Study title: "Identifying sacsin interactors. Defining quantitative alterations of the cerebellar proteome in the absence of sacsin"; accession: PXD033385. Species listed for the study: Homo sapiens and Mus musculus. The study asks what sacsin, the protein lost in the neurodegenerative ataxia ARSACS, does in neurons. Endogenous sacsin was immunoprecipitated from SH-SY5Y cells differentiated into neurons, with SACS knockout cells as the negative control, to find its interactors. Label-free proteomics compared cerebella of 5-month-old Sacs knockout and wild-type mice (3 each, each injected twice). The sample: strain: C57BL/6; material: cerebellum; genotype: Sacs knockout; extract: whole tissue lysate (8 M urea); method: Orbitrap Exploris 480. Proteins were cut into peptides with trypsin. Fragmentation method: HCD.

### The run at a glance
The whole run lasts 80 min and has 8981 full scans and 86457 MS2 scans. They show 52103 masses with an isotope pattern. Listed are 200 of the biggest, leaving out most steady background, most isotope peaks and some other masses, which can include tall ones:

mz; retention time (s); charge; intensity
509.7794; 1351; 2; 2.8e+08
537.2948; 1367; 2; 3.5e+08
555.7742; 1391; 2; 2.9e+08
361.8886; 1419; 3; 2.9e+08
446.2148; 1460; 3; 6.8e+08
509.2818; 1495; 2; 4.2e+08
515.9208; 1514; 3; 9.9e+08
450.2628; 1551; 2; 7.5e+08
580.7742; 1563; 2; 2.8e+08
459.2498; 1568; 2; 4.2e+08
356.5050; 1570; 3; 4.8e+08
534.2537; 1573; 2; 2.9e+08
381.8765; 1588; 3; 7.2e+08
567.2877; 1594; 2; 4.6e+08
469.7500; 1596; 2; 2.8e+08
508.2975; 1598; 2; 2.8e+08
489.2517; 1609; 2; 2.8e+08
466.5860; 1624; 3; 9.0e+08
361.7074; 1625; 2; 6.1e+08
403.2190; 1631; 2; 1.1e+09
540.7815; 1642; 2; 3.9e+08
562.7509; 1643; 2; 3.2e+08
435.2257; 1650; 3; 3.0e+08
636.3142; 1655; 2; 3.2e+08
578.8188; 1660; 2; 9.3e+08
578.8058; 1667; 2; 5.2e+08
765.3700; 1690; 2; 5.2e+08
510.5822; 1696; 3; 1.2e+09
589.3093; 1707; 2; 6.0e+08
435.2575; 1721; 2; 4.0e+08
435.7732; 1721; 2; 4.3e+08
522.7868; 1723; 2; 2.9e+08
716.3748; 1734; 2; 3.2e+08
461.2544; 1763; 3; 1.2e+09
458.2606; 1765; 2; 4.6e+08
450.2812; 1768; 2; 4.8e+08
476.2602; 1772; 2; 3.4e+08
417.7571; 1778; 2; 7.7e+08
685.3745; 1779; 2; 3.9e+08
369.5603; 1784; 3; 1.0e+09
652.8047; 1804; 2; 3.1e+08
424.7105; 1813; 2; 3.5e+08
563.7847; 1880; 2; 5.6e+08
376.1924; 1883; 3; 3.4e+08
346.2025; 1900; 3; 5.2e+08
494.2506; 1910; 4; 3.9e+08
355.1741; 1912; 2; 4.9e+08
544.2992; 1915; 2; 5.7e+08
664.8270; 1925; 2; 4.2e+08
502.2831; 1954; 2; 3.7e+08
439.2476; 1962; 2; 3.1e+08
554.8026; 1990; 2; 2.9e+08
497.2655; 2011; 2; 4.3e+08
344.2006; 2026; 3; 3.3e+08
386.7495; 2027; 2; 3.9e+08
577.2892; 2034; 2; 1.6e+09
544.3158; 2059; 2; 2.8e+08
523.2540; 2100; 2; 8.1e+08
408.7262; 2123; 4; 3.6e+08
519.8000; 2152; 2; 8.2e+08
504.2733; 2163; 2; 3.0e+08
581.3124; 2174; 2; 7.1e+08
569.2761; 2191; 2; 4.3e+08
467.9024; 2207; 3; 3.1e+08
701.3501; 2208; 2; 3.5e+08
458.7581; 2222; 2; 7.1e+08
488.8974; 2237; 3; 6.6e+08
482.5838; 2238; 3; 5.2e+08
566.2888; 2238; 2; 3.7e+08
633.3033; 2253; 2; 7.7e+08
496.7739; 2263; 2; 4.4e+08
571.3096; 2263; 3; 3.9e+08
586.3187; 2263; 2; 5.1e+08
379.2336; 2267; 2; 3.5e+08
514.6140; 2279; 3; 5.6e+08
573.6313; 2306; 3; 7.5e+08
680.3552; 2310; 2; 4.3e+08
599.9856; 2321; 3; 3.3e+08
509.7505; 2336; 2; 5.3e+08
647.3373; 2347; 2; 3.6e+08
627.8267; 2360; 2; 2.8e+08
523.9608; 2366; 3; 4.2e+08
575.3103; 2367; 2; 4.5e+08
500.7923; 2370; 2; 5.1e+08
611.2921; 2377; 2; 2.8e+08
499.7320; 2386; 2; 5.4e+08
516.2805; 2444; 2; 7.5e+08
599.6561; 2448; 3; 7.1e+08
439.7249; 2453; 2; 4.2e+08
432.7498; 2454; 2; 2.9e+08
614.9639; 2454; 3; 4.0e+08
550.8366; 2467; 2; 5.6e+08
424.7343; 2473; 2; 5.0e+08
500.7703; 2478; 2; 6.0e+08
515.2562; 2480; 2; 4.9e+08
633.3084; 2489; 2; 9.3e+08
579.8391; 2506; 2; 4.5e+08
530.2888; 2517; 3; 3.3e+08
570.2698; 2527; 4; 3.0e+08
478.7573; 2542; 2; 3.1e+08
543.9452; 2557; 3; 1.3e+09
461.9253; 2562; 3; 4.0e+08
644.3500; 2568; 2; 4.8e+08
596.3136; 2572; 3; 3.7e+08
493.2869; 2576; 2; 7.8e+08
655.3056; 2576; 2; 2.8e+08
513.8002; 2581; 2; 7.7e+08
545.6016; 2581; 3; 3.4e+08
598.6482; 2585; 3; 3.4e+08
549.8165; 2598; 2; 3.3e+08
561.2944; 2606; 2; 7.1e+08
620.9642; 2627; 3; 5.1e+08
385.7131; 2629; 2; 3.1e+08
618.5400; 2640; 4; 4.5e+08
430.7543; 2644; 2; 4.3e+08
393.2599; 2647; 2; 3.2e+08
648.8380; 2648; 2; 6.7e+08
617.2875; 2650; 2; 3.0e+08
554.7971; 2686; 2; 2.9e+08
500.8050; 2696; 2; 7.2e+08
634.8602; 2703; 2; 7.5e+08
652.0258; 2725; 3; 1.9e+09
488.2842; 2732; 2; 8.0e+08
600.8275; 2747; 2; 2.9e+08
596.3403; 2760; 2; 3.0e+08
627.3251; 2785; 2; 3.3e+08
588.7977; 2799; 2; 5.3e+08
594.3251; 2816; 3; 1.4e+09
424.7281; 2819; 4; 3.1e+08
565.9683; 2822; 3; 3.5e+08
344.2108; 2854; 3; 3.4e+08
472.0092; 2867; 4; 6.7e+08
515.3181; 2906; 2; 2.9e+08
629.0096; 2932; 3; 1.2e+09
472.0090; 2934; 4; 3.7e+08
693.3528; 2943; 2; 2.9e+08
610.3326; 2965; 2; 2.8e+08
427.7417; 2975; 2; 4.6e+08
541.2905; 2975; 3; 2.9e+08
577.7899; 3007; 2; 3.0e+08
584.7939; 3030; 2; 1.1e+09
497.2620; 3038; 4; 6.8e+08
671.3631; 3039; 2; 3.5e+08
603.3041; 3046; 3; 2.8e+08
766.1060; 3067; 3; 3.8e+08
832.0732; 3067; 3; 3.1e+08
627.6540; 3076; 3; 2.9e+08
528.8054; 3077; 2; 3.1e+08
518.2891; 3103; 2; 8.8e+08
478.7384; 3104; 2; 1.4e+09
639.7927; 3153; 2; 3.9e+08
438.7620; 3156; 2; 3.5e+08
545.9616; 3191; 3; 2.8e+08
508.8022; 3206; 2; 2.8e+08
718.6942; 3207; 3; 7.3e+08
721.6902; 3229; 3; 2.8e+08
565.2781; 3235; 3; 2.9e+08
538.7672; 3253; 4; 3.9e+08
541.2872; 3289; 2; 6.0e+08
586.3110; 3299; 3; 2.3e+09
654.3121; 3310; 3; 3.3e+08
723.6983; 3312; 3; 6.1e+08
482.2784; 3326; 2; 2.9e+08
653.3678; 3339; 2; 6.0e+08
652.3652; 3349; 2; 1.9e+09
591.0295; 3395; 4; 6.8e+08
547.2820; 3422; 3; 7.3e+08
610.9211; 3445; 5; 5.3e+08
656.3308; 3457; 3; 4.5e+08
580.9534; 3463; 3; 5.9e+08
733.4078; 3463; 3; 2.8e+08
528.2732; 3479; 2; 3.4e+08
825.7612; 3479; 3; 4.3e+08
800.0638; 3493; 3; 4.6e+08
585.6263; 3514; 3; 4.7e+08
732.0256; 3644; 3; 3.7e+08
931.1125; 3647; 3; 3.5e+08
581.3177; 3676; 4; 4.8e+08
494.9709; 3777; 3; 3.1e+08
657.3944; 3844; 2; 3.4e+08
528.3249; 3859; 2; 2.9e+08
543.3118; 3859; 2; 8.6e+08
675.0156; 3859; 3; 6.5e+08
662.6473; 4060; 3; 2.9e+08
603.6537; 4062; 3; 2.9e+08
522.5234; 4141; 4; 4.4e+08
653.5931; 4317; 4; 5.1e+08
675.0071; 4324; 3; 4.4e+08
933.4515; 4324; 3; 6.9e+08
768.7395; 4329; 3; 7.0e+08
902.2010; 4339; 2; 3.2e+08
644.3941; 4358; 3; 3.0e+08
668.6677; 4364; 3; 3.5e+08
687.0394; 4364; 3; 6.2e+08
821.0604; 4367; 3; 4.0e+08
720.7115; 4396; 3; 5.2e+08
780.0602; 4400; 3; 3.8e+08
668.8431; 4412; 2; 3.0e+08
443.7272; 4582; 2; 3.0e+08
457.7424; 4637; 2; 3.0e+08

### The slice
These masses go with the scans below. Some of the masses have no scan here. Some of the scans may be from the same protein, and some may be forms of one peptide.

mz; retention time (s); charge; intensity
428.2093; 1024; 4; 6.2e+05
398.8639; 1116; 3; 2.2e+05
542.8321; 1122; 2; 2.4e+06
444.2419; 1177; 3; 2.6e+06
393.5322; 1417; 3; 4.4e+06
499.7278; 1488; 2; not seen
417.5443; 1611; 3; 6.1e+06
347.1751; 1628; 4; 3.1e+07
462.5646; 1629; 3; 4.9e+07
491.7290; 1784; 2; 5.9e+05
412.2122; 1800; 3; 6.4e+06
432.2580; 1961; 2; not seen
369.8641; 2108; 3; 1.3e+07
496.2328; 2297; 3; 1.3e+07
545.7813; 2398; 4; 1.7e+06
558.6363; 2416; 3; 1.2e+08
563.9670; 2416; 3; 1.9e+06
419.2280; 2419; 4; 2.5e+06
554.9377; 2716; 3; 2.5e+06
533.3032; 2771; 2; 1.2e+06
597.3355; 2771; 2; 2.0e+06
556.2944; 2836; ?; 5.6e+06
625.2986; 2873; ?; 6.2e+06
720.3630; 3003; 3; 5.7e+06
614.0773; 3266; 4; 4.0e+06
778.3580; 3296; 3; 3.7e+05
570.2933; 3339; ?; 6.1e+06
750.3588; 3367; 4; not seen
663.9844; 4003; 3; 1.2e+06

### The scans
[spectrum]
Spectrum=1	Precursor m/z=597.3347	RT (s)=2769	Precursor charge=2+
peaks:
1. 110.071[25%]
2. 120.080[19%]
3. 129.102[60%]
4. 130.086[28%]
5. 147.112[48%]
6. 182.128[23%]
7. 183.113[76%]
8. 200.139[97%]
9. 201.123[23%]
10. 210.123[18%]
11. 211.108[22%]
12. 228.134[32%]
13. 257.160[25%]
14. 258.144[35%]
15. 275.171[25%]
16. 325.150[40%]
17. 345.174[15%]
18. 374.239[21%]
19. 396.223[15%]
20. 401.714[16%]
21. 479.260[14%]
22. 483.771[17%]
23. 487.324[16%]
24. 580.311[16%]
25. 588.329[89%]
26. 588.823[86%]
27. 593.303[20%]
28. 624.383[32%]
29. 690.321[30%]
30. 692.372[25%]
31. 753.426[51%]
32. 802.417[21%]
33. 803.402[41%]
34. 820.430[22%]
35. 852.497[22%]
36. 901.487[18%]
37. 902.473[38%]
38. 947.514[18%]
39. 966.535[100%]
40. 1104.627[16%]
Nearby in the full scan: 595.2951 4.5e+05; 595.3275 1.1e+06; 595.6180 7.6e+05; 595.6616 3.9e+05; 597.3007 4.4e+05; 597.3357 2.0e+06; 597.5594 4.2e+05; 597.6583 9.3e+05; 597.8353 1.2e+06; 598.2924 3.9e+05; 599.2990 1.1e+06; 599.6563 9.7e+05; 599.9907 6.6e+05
Matches:
1. QVNVEHLVQK	99%
Peak labels:
110.071	immonium H
129.102	y1-H2O
130.086	y1-NH3
147.112	y1
200.139	a2
210.123	b2-H2O
211.108	b2-NH3
228.134	b2
257.160	y2-H2O
258.144	y2-NH3
275.171	y2
325.150	b3-NH3
345.174	b6-H2O++
374.239	y3
401.714	b7-H2O++
479.260	VEHL internal
483.771	y8++
487.324	y4
588.329	precursor-H2O++
588.823	precursor-NH3++
624.383	y5
690.321	b6-NH3
753.426	y6
802.417	b7-H2O
803.402	b7-NH3
820.430	b7
852.497	y7
901.487	b8-H2O
902.473	b8-NH3
966.535	y8

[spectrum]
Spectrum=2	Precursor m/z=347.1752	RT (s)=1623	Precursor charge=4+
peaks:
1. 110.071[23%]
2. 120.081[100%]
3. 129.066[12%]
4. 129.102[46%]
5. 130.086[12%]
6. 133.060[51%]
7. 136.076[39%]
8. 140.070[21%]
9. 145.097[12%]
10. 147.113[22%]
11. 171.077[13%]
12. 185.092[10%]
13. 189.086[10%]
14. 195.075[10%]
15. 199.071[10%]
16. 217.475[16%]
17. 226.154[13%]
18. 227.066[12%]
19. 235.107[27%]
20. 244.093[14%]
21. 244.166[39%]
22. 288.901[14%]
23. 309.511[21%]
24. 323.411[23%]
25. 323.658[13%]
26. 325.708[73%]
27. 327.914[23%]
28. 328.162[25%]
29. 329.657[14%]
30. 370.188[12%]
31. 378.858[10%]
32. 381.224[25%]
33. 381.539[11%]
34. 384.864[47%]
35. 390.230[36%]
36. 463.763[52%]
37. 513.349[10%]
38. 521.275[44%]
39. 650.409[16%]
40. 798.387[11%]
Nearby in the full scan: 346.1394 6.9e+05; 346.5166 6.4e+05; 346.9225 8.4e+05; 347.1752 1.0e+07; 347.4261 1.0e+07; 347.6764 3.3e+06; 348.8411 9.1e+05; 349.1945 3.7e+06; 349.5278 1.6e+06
Matches:
1. DQTDFEHRIPK	99%
Peak labels:
110.071	immonium H
120.081	immonium F
129.102	y1-H2O
130.086	y1-NH3
147.113	y1
217.475	y5+++
226.154	y2-H2O
227.066	b2-NH3
244.093	b2
244.166	y2
309.511	y7+++
325.708	y5++
381.224	y6-H2O++
381.539	y9+++
390.230	y6++
463.763	y7++
513.349	y4
521.275	y8++
650.409	y5

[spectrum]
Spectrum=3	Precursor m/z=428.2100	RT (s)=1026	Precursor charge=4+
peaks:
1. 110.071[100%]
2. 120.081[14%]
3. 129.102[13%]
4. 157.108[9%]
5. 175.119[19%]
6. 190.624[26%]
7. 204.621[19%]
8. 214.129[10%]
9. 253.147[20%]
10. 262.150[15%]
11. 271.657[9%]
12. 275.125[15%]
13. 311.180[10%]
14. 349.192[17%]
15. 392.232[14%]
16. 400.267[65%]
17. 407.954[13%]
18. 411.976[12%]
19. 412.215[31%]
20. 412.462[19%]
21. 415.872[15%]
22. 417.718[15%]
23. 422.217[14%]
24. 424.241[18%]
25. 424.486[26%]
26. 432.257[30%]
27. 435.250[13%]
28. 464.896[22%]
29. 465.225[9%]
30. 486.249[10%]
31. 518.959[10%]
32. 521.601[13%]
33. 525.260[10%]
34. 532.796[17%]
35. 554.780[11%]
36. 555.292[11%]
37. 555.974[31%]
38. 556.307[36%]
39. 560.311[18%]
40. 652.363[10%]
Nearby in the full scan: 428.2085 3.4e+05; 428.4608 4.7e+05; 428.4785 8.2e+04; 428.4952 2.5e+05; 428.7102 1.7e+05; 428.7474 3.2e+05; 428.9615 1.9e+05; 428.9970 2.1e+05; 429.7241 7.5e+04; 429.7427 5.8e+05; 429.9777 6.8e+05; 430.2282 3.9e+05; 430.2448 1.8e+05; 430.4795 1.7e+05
Matches:
1. M(+15.99)GLFHHHHHQGLSR	99%
Peak labels:
110.071	immonium H
120.081	immonium F
157.108	y1-H2O
175.119	y1
262.150	y2
271.657	y5-H2O++
275.125	HH internal
349.192	y6++
415.872	y10+++
417.718	y7++
432.257	y4
464.896	y11+++
465.225	b4
486.249	y8++
521.601	y13+++
554.780	y9++
560.311	y5

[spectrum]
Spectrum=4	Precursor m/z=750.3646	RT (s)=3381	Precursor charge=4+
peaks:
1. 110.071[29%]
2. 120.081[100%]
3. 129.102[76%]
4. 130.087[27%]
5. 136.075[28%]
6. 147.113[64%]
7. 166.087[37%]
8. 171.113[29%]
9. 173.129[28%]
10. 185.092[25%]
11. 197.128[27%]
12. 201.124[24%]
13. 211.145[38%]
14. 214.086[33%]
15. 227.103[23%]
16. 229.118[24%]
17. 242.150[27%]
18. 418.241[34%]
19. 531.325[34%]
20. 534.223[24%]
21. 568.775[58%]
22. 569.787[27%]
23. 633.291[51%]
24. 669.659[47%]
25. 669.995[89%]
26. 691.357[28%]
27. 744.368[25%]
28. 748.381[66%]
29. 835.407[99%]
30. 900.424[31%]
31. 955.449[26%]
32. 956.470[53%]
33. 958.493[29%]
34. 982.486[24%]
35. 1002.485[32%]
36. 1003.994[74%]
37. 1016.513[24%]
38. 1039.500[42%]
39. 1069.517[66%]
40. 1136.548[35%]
Matches:
1. VM(+15.99)ETGVIDPEIQRYNTPGFSGC(+57.02)LSGVR	90%
Peak labels:
120.081	immonium F
136.075	immonium Y
173.129	LS-CO internal
201.124	LS internal
227.103	PE internal
229.118	ID internal
242.150	IQ internal
418.241	y4
531.325	y5
534.223	b5
568.775	y11++
633.291	b6
691.357	y6
748.381	y7
835.407	y8
956.470	y17++
982.486	y9
1039.500	y10
1069.517	y19++
1136.548	y11

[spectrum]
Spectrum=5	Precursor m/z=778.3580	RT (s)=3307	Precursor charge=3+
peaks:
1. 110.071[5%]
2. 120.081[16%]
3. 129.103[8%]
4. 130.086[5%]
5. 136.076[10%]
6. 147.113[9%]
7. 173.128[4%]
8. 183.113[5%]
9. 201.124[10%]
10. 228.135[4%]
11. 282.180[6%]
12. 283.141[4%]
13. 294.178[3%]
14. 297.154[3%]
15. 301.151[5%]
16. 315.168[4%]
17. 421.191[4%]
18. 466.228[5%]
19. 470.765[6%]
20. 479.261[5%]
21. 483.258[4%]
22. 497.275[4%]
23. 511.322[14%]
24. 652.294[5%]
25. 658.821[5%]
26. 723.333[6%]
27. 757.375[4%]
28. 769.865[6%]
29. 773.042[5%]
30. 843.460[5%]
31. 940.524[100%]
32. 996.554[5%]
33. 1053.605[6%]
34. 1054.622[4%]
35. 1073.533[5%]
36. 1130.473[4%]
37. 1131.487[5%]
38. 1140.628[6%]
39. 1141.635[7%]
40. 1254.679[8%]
Matches:
1. FPNRLNM(+15.99)EAINYMAADGDFK	80%
2. FPNRLNMEAINYM(+15.99)AADGDFK	10%
Peak labels (best match):
120.081	immonium F
129.103	y1-H2O
130.086	y1-NH3
136.076	immonium Y
147.113	y1
294.178	y2
466.228	y4
652.294	y6
658.821	b11++
723.333	y7
1131.487	y10

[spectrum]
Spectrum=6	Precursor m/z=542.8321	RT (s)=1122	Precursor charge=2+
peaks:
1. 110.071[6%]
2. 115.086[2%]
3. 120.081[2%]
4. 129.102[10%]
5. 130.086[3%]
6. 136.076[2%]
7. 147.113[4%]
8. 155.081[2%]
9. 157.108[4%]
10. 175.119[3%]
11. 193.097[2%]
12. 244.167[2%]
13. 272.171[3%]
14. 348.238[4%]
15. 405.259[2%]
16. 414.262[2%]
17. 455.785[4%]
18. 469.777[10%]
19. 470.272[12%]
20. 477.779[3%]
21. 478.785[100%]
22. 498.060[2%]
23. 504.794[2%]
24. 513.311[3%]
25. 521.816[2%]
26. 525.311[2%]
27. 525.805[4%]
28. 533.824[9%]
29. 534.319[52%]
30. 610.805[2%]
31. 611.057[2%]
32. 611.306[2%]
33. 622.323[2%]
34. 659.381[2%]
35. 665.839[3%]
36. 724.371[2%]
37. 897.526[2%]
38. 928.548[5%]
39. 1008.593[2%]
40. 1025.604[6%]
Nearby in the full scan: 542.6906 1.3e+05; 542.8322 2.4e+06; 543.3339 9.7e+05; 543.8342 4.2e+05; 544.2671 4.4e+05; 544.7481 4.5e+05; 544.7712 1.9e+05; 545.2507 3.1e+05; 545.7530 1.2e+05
Matches:
1. RGLVLRNEK	98%
Peak labels:
129.102	y1-H2O
130.086	y1-NH3
147.113	y1
348.238	b6++
405.259	b7++
455.785	y8-H2O++
469.777	b8++
533.824	precursor-H2O++
534.319	precursor-NH3++
659.381	y5
928.548	y8

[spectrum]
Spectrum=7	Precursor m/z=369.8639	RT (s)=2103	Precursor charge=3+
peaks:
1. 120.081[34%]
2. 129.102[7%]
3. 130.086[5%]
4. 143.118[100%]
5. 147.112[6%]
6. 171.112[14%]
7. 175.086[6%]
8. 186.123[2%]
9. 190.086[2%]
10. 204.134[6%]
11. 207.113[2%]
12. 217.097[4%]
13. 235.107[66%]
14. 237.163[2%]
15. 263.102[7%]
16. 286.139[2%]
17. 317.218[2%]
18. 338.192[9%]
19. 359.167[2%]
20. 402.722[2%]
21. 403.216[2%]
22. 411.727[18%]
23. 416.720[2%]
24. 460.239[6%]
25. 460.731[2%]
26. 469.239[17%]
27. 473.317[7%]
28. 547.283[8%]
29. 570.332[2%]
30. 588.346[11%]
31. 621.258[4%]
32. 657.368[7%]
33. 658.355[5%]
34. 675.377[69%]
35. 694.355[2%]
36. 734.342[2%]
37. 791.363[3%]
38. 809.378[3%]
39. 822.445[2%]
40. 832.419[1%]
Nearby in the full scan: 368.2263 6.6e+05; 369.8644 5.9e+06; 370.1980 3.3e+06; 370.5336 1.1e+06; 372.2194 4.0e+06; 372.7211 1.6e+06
Matches:
1. GLDFSDRIGK	99%
Peak labels:
120.081	immonium F
129.102	y1-H2O
130.086	y1-NH3
143.118	a2
147.112	y1
171.112	b2
186.123	y2-H2O
204.134	y2
207.113	FS-CO internal
217.097	FS-H2O internal
235.107	FS internal
237.163	y4++
263.102	DF internal
286.139	b3
317.218	y3
338.192	y6++
359.167	SDR internal
402.722	y7-H2O++
403.216	y7-NH3++
411.727	y7++
469.239	y8++
473.317	y4
570.332	y5-H2O
588.346	y5
657.368	y6-H2O
658.355	y6-NH3
675.377	y6
791.363	b7
822.445	y7

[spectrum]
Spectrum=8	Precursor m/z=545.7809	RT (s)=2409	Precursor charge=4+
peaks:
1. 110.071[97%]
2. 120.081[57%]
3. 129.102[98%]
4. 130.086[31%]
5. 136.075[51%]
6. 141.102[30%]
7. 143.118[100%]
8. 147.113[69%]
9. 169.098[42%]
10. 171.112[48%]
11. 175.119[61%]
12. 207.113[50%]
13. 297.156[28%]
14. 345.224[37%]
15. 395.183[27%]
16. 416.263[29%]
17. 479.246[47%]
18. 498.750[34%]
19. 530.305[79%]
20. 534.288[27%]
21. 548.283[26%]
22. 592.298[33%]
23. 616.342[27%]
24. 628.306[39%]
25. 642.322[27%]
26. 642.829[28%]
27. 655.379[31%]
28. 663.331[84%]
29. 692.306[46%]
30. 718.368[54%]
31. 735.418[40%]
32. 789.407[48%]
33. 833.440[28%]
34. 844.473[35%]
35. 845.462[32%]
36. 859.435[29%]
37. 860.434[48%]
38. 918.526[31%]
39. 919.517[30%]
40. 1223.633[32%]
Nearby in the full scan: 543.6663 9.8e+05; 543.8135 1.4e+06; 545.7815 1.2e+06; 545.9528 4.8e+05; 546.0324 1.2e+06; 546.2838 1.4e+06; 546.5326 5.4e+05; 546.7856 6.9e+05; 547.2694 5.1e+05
Matches:
1. GGLHTVAVM(+15.99)NVGAPAAGMNAAVR	99%
Peak labels:
110.071	immonium H
175.119	y1
297.156	GAPA internal
345.224	y3
416.263	y4
479.246	y10++
498.750	b10++
530.305	y5
548.283	b11++
718.368	y7
735.418	b8
789.407	y8
860.434	y9
1223.633	b13
Probable co-eluting peptide: KADIGVAM(+15.99)GIAGSDVSK, 3+, precursor 545.62. Ions: y1 147.113, b7 655.379, y7 663.331, y9 833.440, b9 859.435

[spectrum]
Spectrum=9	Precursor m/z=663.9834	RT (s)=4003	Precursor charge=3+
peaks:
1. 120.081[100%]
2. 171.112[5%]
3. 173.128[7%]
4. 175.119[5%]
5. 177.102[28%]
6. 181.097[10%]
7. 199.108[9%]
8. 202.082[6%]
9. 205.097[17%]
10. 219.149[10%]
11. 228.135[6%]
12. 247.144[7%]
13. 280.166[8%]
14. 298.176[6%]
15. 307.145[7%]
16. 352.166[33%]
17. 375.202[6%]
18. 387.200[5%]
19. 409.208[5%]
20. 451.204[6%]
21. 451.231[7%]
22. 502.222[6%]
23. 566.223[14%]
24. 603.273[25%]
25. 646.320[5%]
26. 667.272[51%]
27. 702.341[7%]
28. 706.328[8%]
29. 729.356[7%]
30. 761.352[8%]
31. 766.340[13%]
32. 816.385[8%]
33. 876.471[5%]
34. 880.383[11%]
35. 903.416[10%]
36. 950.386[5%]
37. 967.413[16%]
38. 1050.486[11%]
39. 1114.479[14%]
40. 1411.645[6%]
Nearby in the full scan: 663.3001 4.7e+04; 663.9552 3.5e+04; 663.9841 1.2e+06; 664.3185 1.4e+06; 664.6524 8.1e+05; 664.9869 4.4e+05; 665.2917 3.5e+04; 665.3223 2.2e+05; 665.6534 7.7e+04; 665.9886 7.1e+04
Matches:
1. GFFVQPTVFSNVTDEM(+15.99)R	99%
Peak labels:
120.081	immonium F
171.112	PT-CO internal
175.119	y1
177.102	a2
181.097	PT-H2O internal
199.108	PT internal
202.082	SN internal
205.097	b2
219.149	FV-CO internal
228.135	VQ internal
247.144	FV internal
280.166	PTV-H2O internal
298.176	PTV internal
352.166	b3
375.202	FVQ internal
387.200	y3-CH4SO
451.231	b4
502.222	y4-CH4SO
566.223	y4
603.273	y5-CH4SO
646.320	PTVFSN internal
667.272	y5
702.341	y6-CH4SO
706.328	y12++
761.352	y13-H2O++
766.340	y6
816.385	y7-CH4SO
876.471	b8
880.383	y7
903.416	y8-CH4SO
950.386	y8-NH3
967.413	y8
1050.486	y9-CH4SO
1114.479	y9
1411.645	y12

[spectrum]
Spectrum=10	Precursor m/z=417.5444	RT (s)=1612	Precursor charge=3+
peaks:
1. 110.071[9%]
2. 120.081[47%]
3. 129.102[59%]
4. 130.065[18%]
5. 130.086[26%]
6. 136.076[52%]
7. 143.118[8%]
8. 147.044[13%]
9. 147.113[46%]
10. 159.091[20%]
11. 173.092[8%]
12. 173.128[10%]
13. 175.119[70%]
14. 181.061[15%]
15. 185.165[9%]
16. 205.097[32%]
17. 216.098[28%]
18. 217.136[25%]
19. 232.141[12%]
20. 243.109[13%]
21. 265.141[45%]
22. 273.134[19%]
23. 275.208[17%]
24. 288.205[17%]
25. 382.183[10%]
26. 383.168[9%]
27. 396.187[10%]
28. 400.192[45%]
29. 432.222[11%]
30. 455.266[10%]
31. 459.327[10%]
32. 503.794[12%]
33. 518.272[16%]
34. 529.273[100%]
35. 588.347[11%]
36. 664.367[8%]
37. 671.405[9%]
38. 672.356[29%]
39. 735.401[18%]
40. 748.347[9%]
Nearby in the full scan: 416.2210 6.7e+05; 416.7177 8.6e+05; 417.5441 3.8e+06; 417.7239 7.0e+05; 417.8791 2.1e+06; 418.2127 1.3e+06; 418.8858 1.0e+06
Matches:
1. SQNWEM(+15.99)AIKK	99%
Peak labels:
129.102	y1-H2O
130.086	y1-NH3
147.113	y1
159.091	immonium W
216.098	b2
275.208	y2
459.327	y4
518.272	y8++
671.405	y6-CH4SO
735.401	y6

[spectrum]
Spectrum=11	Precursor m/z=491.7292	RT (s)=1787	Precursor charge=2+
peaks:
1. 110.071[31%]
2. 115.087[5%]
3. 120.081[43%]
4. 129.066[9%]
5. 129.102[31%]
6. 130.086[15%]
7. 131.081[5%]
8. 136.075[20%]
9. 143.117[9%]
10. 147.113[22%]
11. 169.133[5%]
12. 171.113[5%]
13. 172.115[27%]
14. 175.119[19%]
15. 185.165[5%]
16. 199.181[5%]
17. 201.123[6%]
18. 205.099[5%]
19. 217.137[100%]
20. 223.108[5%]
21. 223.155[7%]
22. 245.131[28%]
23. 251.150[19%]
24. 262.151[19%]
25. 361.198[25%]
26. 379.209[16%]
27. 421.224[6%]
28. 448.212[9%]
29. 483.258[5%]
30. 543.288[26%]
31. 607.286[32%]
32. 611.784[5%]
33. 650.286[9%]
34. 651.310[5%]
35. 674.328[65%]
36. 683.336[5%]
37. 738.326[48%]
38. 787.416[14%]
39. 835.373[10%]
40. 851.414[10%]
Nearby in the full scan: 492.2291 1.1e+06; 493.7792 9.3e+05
Matches:
1. MLMGEVM(+15.99)R	99%
Peak labels:
175.119	y1
217.137	a2
245.131	b2
421.224	y3
543.288	y5-CH4SO
607.286	y5
674.328	y6-CH4SO
738.326	y6
787.416	y7-CH4SO
851.414	y7

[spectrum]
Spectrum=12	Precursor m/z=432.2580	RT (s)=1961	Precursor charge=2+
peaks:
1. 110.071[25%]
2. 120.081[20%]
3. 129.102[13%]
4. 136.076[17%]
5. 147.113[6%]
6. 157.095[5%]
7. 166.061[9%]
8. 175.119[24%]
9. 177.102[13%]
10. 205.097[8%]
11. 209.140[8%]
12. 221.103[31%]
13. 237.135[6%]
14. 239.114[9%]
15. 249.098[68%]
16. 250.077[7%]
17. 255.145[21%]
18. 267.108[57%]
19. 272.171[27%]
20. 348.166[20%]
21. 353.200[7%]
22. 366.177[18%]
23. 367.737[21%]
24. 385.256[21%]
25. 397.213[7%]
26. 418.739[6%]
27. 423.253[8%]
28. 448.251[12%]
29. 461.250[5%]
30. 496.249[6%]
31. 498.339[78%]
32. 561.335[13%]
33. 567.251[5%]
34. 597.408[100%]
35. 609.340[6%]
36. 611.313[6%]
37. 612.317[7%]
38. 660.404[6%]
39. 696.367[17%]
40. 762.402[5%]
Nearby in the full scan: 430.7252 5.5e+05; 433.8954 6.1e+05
Matches:
1. EHVIIPR	99%
Peak labels:
110.071	immonium H
175.119	y1
209.140	HV-CO internal
237.135	HV internal
239.114	a2
249.098	b2-H2O
255.145	y2-NH3
267.108	b2
272.171	y2
348.166	b3-H2O
366.177	b3
367.737	y6++
385.256	y3
423.253	precursor-H2O++
461.250	b4-H2O
498.339	y4
597.408	y5

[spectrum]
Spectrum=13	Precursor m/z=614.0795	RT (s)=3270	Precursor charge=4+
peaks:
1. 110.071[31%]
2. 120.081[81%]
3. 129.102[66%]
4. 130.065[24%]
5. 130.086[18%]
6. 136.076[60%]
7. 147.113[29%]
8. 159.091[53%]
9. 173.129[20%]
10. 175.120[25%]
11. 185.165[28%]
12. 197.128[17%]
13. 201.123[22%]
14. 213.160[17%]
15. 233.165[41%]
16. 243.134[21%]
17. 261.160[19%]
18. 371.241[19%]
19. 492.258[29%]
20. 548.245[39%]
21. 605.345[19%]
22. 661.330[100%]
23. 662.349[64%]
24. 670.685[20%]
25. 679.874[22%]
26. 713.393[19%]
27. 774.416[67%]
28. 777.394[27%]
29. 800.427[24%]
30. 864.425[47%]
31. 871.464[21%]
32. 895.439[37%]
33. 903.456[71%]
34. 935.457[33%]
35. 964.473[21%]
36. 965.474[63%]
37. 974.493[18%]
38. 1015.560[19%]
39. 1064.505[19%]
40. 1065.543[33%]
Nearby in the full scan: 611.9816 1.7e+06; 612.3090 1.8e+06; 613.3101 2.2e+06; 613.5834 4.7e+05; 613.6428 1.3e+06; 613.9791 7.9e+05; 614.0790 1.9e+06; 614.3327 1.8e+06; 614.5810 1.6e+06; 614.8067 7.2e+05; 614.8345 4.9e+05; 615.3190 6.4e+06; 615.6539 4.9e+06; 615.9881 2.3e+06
Matches:
1. WTTSQLLQHPFVTVDSNKPVR	60%
2. something unlisted	40%
Peak labels:
110.071	immonium H
120.081	immonium F
159.091	immonium W
175.120	y1
371.241	y3
661.330	b11-H2O++
679.874	y12++
1015.560	y9
Probable co-eluting peptide: RFDEILEASDGIM(+15.99)VAR, 3+, precursor 613.31. Ions: y4 492.258, b4 548.245, y5 605.345, b6 774.416, y7 777.394, y8 864.425, b7 903.456, y9 935.457, b8 974.493, y10 1064.505

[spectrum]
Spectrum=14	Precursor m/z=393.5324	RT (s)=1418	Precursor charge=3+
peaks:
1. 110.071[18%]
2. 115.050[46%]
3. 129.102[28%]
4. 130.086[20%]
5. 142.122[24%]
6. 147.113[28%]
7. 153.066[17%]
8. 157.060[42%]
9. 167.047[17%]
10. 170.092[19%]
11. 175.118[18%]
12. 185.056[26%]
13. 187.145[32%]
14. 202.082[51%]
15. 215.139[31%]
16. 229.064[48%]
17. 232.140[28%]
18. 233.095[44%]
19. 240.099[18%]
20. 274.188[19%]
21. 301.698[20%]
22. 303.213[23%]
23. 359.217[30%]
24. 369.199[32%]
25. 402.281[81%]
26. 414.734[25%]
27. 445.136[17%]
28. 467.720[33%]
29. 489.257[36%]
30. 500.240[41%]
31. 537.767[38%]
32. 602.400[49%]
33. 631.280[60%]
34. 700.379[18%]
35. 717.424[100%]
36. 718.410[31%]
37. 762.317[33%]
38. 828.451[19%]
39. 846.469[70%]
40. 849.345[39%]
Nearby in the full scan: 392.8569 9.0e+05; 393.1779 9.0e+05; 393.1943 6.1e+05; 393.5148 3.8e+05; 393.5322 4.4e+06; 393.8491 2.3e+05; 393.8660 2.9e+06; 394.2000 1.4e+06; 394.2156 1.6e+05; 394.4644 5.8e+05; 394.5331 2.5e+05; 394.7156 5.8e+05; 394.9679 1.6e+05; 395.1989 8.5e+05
Matches:
1. SNMEDSIVRK	99%
Peak labels:
129.102	y1-H2O
130.086	y1-NH3
147.113	y1
185.056	b2-NH3
202.082	b2
301.698	y5++
303.213	y2
359.217	y6++
402.281	y3
414.734	y7-H2O++
445.136	b4-NH3
489.257	y8++
537.767	y9-NH3++
602.400	y5
717.424	y6
828.451	y7-H2O
846.469	y7

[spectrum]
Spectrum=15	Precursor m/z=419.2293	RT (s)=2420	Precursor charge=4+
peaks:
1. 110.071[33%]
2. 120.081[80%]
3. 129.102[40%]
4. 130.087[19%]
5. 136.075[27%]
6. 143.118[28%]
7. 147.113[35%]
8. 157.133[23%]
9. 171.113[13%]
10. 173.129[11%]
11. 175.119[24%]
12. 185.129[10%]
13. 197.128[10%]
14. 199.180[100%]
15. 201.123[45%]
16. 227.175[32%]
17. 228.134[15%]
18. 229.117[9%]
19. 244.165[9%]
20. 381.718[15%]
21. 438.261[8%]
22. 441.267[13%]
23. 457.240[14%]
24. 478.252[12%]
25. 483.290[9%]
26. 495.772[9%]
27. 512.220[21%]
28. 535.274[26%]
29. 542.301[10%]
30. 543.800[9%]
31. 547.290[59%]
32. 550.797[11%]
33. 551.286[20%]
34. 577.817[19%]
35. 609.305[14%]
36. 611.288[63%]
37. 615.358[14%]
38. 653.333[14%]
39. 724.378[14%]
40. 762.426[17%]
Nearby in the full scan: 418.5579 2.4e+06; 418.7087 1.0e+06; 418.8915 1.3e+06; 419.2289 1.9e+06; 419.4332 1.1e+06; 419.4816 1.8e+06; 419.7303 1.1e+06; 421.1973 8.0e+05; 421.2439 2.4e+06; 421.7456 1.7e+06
Matches:
1. VQQTVQDLFGRAPSK	99%
Peak labels:
120.081	immonium F
129.102	y1-H2O
130.087	y1-NH3
147.113	y1
228.134	b2
381.718	y7++
438.261	y8++
457.240	b4
495.772	y9++
550.797	y10-H2O++
551.286	y10-NH3++
615.358	y6
762.426	y7

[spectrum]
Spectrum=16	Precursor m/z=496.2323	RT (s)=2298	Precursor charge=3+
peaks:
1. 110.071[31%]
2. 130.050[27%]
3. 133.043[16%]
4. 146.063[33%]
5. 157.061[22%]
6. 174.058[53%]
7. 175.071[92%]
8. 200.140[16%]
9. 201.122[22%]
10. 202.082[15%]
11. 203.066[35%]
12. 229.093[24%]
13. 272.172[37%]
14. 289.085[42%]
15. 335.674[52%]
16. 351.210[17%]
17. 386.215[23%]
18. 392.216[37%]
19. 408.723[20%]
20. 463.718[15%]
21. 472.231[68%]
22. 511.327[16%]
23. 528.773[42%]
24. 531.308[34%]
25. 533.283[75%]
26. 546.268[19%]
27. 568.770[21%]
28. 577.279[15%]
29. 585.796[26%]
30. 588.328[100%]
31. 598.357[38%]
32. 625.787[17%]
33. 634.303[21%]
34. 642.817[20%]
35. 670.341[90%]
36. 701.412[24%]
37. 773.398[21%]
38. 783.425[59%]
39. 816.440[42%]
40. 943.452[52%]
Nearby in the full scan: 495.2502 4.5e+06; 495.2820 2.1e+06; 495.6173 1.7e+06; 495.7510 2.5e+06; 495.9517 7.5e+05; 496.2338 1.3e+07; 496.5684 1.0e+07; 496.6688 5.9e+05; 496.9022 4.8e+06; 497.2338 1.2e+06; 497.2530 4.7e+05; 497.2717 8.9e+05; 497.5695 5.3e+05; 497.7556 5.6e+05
Matches:
1. DSNNLC(+57.02)LHFNPR	99%
Peak labels:
110.071	immonium H
133.043	immonium C(cam)
175.071	a2
202.082	SN internal
203.066	b2
229.093	NN internal
272.172	y2
335.674	y5++
386.215	y3
392.216	y6++
463.718	y7-NH3++
472.231	y7++
528.773	y8++
533.283	y4
577.279	y9-NH3++
585.796	y9++
634.303	y10-NH3++
642.817	y10++
670.341	y5
783.425	y6
943.452	y7
Probable co-eluting peptide: LREM(+15.99)LNISGPPLK, 3+, precursor 495.28. Ions: y5 511.327, b4 546.268, y6 598.357, b6 773.398

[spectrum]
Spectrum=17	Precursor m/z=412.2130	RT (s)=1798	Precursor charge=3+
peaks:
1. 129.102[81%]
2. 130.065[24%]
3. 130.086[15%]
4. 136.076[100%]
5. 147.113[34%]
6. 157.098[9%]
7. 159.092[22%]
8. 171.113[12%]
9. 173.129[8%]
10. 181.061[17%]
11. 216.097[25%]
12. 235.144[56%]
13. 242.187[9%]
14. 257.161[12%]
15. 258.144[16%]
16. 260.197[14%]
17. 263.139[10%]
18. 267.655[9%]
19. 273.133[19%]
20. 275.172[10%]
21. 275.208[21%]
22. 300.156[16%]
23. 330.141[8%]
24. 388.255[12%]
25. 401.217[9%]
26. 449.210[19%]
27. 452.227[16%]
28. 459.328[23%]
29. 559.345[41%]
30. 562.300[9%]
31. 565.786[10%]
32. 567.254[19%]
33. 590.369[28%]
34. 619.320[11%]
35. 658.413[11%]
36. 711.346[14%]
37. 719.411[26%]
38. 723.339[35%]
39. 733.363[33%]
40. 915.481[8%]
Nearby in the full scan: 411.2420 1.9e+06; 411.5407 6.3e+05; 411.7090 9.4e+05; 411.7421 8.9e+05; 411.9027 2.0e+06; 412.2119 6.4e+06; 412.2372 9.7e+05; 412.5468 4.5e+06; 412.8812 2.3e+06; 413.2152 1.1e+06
Compared with scan 10, the neutral mass is about 15.99 Da lighter. Recurring here: that scan's b2, y1, y2 and y4. Shifted by that mass: that scan's y6 to 719.411.
Matches:
1. SQNWEMAIKK	99%
Peak labels:
129.102	y1-H2O
130.086	y1-NH3
147.113	y1
159.092	immonium W
216.097	b2
275.208	y2
330.141	b3
459.328	y4
565.786	y9-NH3++
590.369	y5
719.411	y6

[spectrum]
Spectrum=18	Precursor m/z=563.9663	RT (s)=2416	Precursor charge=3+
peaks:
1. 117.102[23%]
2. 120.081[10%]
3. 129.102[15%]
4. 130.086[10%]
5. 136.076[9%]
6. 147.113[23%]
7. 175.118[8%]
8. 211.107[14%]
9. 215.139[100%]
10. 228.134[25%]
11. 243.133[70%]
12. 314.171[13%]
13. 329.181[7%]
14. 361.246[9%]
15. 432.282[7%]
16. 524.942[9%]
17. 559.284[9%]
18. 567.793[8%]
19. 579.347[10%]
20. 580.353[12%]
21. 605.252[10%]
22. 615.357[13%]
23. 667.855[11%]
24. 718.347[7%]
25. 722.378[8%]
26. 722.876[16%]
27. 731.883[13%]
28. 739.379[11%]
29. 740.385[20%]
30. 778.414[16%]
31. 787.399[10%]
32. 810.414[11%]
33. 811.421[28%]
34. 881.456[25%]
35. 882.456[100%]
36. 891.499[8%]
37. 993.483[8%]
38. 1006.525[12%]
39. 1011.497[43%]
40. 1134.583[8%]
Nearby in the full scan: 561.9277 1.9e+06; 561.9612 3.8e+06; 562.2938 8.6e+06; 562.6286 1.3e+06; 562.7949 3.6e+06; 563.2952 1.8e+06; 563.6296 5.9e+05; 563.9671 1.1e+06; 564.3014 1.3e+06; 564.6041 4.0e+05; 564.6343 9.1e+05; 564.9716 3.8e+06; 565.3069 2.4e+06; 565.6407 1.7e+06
Against scan 15, the neutral mass is about 15.99 Da heavier. Recurring here: that scan's b2 and y1. Shifted by that mass: scan 15's y7 to 778.414.
Matches:
1. VQQTVQDLFGRAP(+15.99)SK	60%
2. something unlisted	40%
Peak labels:
120.081	immonium F
129.102	y1-H2O
130.086	y1-NH3
147.113	y1
211.107	b2-NH3
228.134	b2
329.181	y3-H2O
559.284	y10-NH3++
567.793	y10++
667.855	y12++
722.876	y13-H2O++
731.883	y13++
778.414	y7
787.399	y14-NH3++
891.499	y8
1006.525	y9
1134.583	y10

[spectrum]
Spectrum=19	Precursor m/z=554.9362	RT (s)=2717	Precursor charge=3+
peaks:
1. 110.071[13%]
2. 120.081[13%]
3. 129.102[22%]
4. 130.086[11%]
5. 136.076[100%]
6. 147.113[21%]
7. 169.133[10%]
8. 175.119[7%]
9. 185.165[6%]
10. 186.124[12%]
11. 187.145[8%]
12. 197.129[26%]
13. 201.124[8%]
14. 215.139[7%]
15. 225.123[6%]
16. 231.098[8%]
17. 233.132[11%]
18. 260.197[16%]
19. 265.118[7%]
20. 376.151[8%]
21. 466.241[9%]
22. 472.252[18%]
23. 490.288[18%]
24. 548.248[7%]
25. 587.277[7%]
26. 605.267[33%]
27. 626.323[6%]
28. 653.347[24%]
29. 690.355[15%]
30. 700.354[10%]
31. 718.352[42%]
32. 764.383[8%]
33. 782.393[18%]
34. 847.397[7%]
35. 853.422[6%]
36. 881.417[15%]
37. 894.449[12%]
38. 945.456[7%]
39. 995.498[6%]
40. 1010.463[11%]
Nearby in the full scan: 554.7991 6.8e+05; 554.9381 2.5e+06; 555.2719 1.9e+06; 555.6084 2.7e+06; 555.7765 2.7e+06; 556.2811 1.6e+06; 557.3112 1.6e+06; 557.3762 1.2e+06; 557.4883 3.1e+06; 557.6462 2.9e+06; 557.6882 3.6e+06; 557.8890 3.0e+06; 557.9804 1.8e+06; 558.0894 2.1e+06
Matches:
1. (-18.01)-ELGEHGLYEYTELK	70%
2. something unlisted	30%
Peak labels:
110.071	immonium H
129.102	y1-H2O
130.086	y1-NH3
136.076	immonium Y
147.113	y1
197.129	a2
225.123	b2
231.098	TE internal
260.197	y2
265.118	YT internal
490.288	y4
548.248	b5
605.267	b6
653.347	y5
690.355	a7
718.352	b7
764.383	y6-H2O
782.393	y6
853.422	a8
881.417	b8
945.456	y7
1010.463	b9

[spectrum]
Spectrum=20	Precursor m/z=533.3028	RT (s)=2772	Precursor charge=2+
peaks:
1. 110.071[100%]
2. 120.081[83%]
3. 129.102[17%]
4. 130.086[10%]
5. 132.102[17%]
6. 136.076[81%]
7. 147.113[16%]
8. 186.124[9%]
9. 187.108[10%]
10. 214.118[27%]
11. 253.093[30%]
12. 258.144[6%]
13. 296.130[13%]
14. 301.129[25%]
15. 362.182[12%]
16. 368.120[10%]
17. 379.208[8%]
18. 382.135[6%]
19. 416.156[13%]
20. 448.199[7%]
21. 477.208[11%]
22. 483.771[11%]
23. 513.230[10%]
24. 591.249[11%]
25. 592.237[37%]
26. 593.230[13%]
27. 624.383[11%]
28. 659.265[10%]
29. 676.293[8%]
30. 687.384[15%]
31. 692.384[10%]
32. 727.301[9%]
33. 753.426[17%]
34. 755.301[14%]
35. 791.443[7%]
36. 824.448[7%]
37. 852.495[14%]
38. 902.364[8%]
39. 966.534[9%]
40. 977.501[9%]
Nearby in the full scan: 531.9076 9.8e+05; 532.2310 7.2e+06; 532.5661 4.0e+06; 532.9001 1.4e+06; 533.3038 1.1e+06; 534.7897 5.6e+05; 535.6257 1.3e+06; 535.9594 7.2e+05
Relative to scan 1, this peptide measures about 128.06 Da lighter. The two peak together, so the shorter may have broken off the longer in the ion source. The peaks in common include scan 1's y1, y5, y6, y7, y8 and y8++.
Matches:
1. VNVEHLVQK	99%
Peak labels:
110.071	immonium H
129.102	y1-H2O
130.086	y1-NH3
147.113	y1
186.124	a2
214.118	b2
258.144	y2-NH3
483.771	y8++
624.383	y5
753.426	y6
791.443	b7
852.495	y7
966.534	y8

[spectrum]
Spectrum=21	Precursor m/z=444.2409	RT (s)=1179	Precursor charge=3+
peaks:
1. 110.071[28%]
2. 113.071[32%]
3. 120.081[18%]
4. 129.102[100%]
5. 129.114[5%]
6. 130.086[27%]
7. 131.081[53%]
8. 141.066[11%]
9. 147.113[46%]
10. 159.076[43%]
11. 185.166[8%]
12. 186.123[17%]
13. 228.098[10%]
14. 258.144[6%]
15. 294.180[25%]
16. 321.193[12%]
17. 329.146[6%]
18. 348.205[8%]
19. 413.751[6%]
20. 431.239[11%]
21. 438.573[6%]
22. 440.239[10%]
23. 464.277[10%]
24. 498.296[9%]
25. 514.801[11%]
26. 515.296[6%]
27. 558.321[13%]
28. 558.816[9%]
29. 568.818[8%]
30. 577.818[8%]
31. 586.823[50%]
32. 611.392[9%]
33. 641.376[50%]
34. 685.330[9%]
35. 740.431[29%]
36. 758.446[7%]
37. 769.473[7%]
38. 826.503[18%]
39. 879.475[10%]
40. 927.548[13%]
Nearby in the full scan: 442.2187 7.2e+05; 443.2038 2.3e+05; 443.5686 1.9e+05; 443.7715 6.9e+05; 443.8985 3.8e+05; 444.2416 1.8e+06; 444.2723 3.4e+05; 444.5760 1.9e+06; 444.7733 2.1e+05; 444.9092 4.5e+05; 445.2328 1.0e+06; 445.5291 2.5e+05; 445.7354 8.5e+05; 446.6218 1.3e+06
Matches:
1. GTGSTTGKPLHFK	99%
Peak labels:
110.071	immonium H
120.081	immonium F
129.102	y1-H2O
130.086	y1-NH3
131.081	a2
141.066	b2-H2O
147.113	y1
159.076	b2
186.123	GK internal
294.180	y2
321.193	y5++
348.205	PLH internal
413.751	y7++
431.239	y3
438.573	precursor-NH3+++
464.277	y8++
514.801	y9++
558.321	y10++
577.818	y11-H2O++
586.823	y11++
641.376	y5
769.473	y6
826.503	y7
927.548	y8

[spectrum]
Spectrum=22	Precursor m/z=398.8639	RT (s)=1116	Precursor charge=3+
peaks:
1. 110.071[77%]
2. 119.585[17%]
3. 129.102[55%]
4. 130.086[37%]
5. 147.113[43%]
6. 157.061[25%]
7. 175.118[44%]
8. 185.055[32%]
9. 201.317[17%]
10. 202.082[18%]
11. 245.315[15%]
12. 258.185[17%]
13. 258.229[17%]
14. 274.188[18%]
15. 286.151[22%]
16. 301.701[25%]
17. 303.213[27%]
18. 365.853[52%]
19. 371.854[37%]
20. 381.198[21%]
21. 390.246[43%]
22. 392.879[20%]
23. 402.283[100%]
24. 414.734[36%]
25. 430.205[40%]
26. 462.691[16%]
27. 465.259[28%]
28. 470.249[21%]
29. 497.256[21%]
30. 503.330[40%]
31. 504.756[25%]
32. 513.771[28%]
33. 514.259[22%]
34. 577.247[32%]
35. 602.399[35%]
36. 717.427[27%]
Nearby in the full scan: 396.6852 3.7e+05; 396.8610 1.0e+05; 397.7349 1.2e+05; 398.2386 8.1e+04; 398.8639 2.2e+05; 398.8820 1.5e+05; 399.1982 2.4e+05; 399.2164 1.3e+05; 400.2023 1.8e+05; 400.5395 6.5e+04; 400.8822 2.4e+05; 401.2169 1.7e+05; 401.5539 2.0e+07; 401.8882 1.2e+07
Compared with scan 14, this peptide measures about 15.99 Da heavier. Shared peaks include scan 14's b2, y1, y2, y3, y5, y5++ and y6. Moved by the same mass, divided by the ion's charge: that scan's y8++ to 497.256.
Matches:
1. SNM(+15.99)EDSIVRK	99%
Peak labels:
129.102	y1-H2O
130.086	y1-NH3
147.113	y1
185.055	b2-NH3
202.082	b2
258.185	y4++
301.701	y5++
303.213	y2
402.283	y3
414.734	y7-H2O++
465.259	y8-CH4SO++
497.256	y8++
602.399	y5
717.427	y6

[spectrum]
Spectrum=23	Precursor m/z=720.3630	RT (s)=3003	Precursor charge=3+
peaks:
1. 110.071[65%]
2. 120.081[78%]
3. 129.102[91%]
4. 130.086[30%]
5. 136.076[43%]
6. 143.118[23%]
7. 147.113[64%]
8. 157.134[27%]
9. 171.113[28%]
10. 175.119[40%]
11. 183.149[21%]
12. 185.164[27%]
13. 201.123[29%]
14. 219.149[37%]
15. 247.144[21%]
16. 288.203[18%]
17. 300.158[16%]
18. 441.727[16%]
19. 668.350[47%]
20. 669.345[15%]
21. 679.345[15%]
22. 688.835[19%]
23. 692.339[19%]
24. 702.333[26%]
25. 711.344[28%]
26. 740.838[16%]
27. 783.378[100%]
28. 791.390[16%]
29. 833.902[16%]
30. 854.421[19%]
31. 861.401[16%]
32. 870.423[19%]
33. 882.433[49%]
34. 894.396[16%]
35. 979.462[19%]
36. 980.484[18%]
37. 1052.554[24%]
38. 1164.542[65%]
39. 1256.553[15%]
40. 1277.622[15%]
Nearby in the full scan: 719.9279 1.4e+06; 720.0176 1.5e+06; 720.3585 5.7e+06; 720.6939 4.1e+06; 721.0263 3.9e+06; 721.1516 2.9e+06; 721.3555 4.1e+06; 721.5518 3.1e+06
Matches:
1. VFFVHEGYQGLVDGGEHIR	99%
Peak labels:
110.071	immonium H
120.081	immonium F
136.076	immonium Y
143.118	GL-CO internal
171.113	GL internal
175.119	y1
219.149	a2
247.144	b2
288.203	y2
441.727	y8++
668.350	y6
692.339	y13-NH3++
783.378	y7
833.902	y15++
882.433	y8
979.462	b8
1052.554	y10
1164.542	b10
1277.622	b11

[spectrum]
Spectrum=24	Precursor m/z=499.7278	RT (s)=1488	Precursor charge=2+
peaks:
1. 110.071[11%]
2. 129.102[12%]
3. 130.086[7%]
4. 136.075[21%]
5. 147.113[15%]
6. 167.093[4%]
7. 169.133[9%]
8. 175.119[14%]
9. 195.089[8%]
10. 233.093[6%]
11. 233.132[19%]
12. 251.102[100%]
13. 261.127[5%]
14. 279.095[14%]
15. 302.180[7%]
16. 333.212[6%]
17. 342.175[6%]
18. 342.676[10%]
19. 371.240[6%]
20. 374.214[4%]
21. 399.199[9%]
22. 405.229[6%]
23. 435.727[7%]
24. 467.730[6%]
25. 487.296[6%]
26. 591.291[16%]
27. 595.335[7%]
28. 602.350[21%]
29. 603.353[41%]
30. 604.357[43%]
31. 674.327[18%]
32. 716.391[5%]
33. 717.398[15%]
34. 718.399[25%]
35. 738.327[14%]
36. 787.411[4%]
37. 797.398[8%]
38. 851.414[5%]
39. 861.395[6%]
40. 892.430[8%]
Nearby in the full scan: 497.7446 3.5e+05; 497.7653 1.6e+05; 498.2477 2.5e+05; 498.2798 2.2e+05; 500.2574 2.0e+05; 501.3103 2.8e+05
Against scan 11, the neutral mass is about 16.00 Da heavier. The peaks in common include that scan's y1, y6 and y7. Shifted by that mass: that scan's b2 to 261.127.
Matches:
1. M(+15.99)LM(+15.99)GEVMR	90%
Peak labels:
175.119	y1
233.132	a2
261.127	b2
405.229	y3
467.730	precursor-CH4SO++
591.291	y5
674.327	y6-CH4SO
738.327	y6
787.411	y7-CH4SO
851.414	y7

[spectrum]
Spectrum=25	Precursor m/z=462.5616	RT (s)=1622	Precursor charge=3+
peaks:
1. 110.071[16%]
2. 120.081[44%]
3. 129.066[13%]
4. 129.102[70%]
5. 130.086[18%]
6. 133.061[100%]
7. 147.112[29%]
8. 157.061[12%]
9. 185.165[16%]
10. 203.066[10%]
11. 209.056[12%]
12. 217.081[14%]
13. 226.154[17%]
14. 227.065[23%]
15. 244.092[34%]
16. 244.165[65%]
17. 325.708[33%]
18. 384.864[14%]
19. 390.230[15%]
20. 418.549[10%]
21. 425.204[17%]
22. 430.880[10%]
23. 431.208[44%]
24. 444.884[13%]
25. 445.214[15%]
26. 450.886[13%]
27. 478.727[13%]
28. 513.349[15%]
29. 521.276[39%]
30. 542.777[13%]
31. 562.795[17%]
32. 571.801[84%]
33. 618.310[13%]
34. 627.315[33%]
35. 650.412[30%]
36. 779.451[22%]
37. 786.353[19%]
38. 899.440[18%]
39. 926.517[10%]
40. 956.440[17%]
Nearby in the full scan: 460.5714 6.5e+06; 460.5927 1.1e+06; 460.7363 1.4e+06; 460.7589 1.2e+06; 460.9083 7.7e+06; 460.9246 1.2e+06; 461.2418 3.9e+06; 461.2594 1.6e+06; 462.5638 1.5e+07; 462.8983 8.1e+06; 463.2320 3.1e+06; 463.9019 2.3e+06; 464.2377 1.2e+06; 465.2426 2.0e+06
Same neutral mass as scan 2, at another charge and at about the same time. Shared peaks include that scan's b2, y1, y2, y4, y5, y5++, y6++ and y8++.
Matches:
1. DQTDFEHRIPK	90%
Peak labels:
110.071	immonium H
120.081	immonium F
129.102	y1-H2O
130.086	y1-NH3
147.112	y1
217.081	TD internal
226.154	y2-H2O
227.065	b2-NH3
244.092	b2
244.165	y2
325.708	y5++
390.230	y6++
513.349	y4
521.276	y8++
562.795	y9-H2O++
571.801	y9++
627.315	y10-NH3++
650.412	y5
779.451	y6
926.517	y7

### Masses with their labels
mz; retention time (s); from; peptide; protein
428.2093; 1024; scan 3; M(+15.99)GLFHHHHHQGLSR; Rab11fip5
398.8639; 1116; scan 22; SNM(+15.99)EDSIVRK; Cul5
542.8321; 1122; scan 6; RGLVLRNEK; Pfkm (or a close relative)
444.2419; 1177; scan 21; GTGSTTGKPLHFK; Ppid
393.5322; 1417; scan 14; SNMEDSIVRK; Cul5
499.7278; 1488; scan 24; M(+15.99)LM(+15.99)GEVMR; Atp6v1d
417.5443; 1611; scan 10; SQNWEM(+15.99)AIKK; Ppid
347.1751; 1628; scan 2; DQTDFEHRIPK; Pfkm
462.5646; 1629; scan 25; DQTDFEHRIPK; Pfkm
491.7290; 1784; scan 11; MLMGEVM(+15.99)R; Atp6v1d
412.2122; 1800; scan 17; SQNWEMAIKK; Ppid
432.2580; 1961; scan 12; EHVIIPR; Atp6v1d
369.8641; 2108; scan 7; GLDFSDRIGK; Dctn2
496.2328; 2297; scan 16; DSNNLC(+57.02)LHFNPR; Lgals1
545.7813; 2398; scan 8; GGLHTVAVM(+15.99)NVGAPAAGMNAAVR; Pfkm
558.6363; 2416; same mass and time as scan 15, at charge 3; VQQTVQDLFGRAPSK; Hspa9
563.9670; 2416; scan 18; VQQTVQDLFGRAP(+15.99)SK (uncertain); Hspa9, if the peptide is right
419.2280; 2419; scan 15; VQQTVQDLFGRAPSK; Hspa9
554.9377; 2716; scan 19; (-18.01)-ELGEHGLYEYTELK (uncertain); Aldh1a1 (or a close relative), if the peptide is right
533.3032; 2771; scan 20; VNVEHLVQK; Pfkm
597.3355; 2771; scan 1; QVNVEHLVQK; Pfkm
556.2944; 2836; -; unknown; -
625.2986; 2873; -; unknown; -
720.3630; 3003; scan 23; VFFVHEGYQGLVDGGEHIR; Pfkm
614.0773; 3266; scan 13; WTTSQLLQHPFVTVDSNKPVR (uncertain); Slk, if the peptide is right
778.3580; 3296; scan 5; FPNRLNM(+15.99)EAINYMAADGDFK (site uncertain); Lgals1
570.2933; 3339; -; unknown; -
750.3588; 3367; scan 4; VM(+15.99)ETGVIDPEIQRYNTPGFSGC(+57.02)LSGVR; Cntnap1
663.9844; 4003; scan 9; GFFVQPTVFSNVTDEM(+15.99)R; Aldh1a1 (or a close relative)

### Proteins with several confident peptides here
- Scans 1, 2, 6, 8, 20, 23 and 25: 6 peptides of ATP-dependent 6-phosphofructokinase, muscle type (Pfkm, P47857). These scans cover residues 48-66, 398-420, 606-615, 622-630 and 728-738 of its 780 residues. 1 of the peptides could also come from a close relative.
- Scans 5 and 16: 2 peptides of Galectin-1 (Lgals1, P16045). These scans cover residues 38-49 and 109-128 of its 135 residues.
- Scans 10, 17 and 21: 2 peptides of Peptidyl-prolyl cis-trans isomerase D (Ppid, Q9CR16). These scans cover residues 57-69 and 236-245 of its 370 residues.
- Scans 11, 12 and 24: 2 peptides of V-type proton ATPase subunit D (Atp6v1d, P57746). These scans cover residues 56-63 and 173-179 of its 247 residues.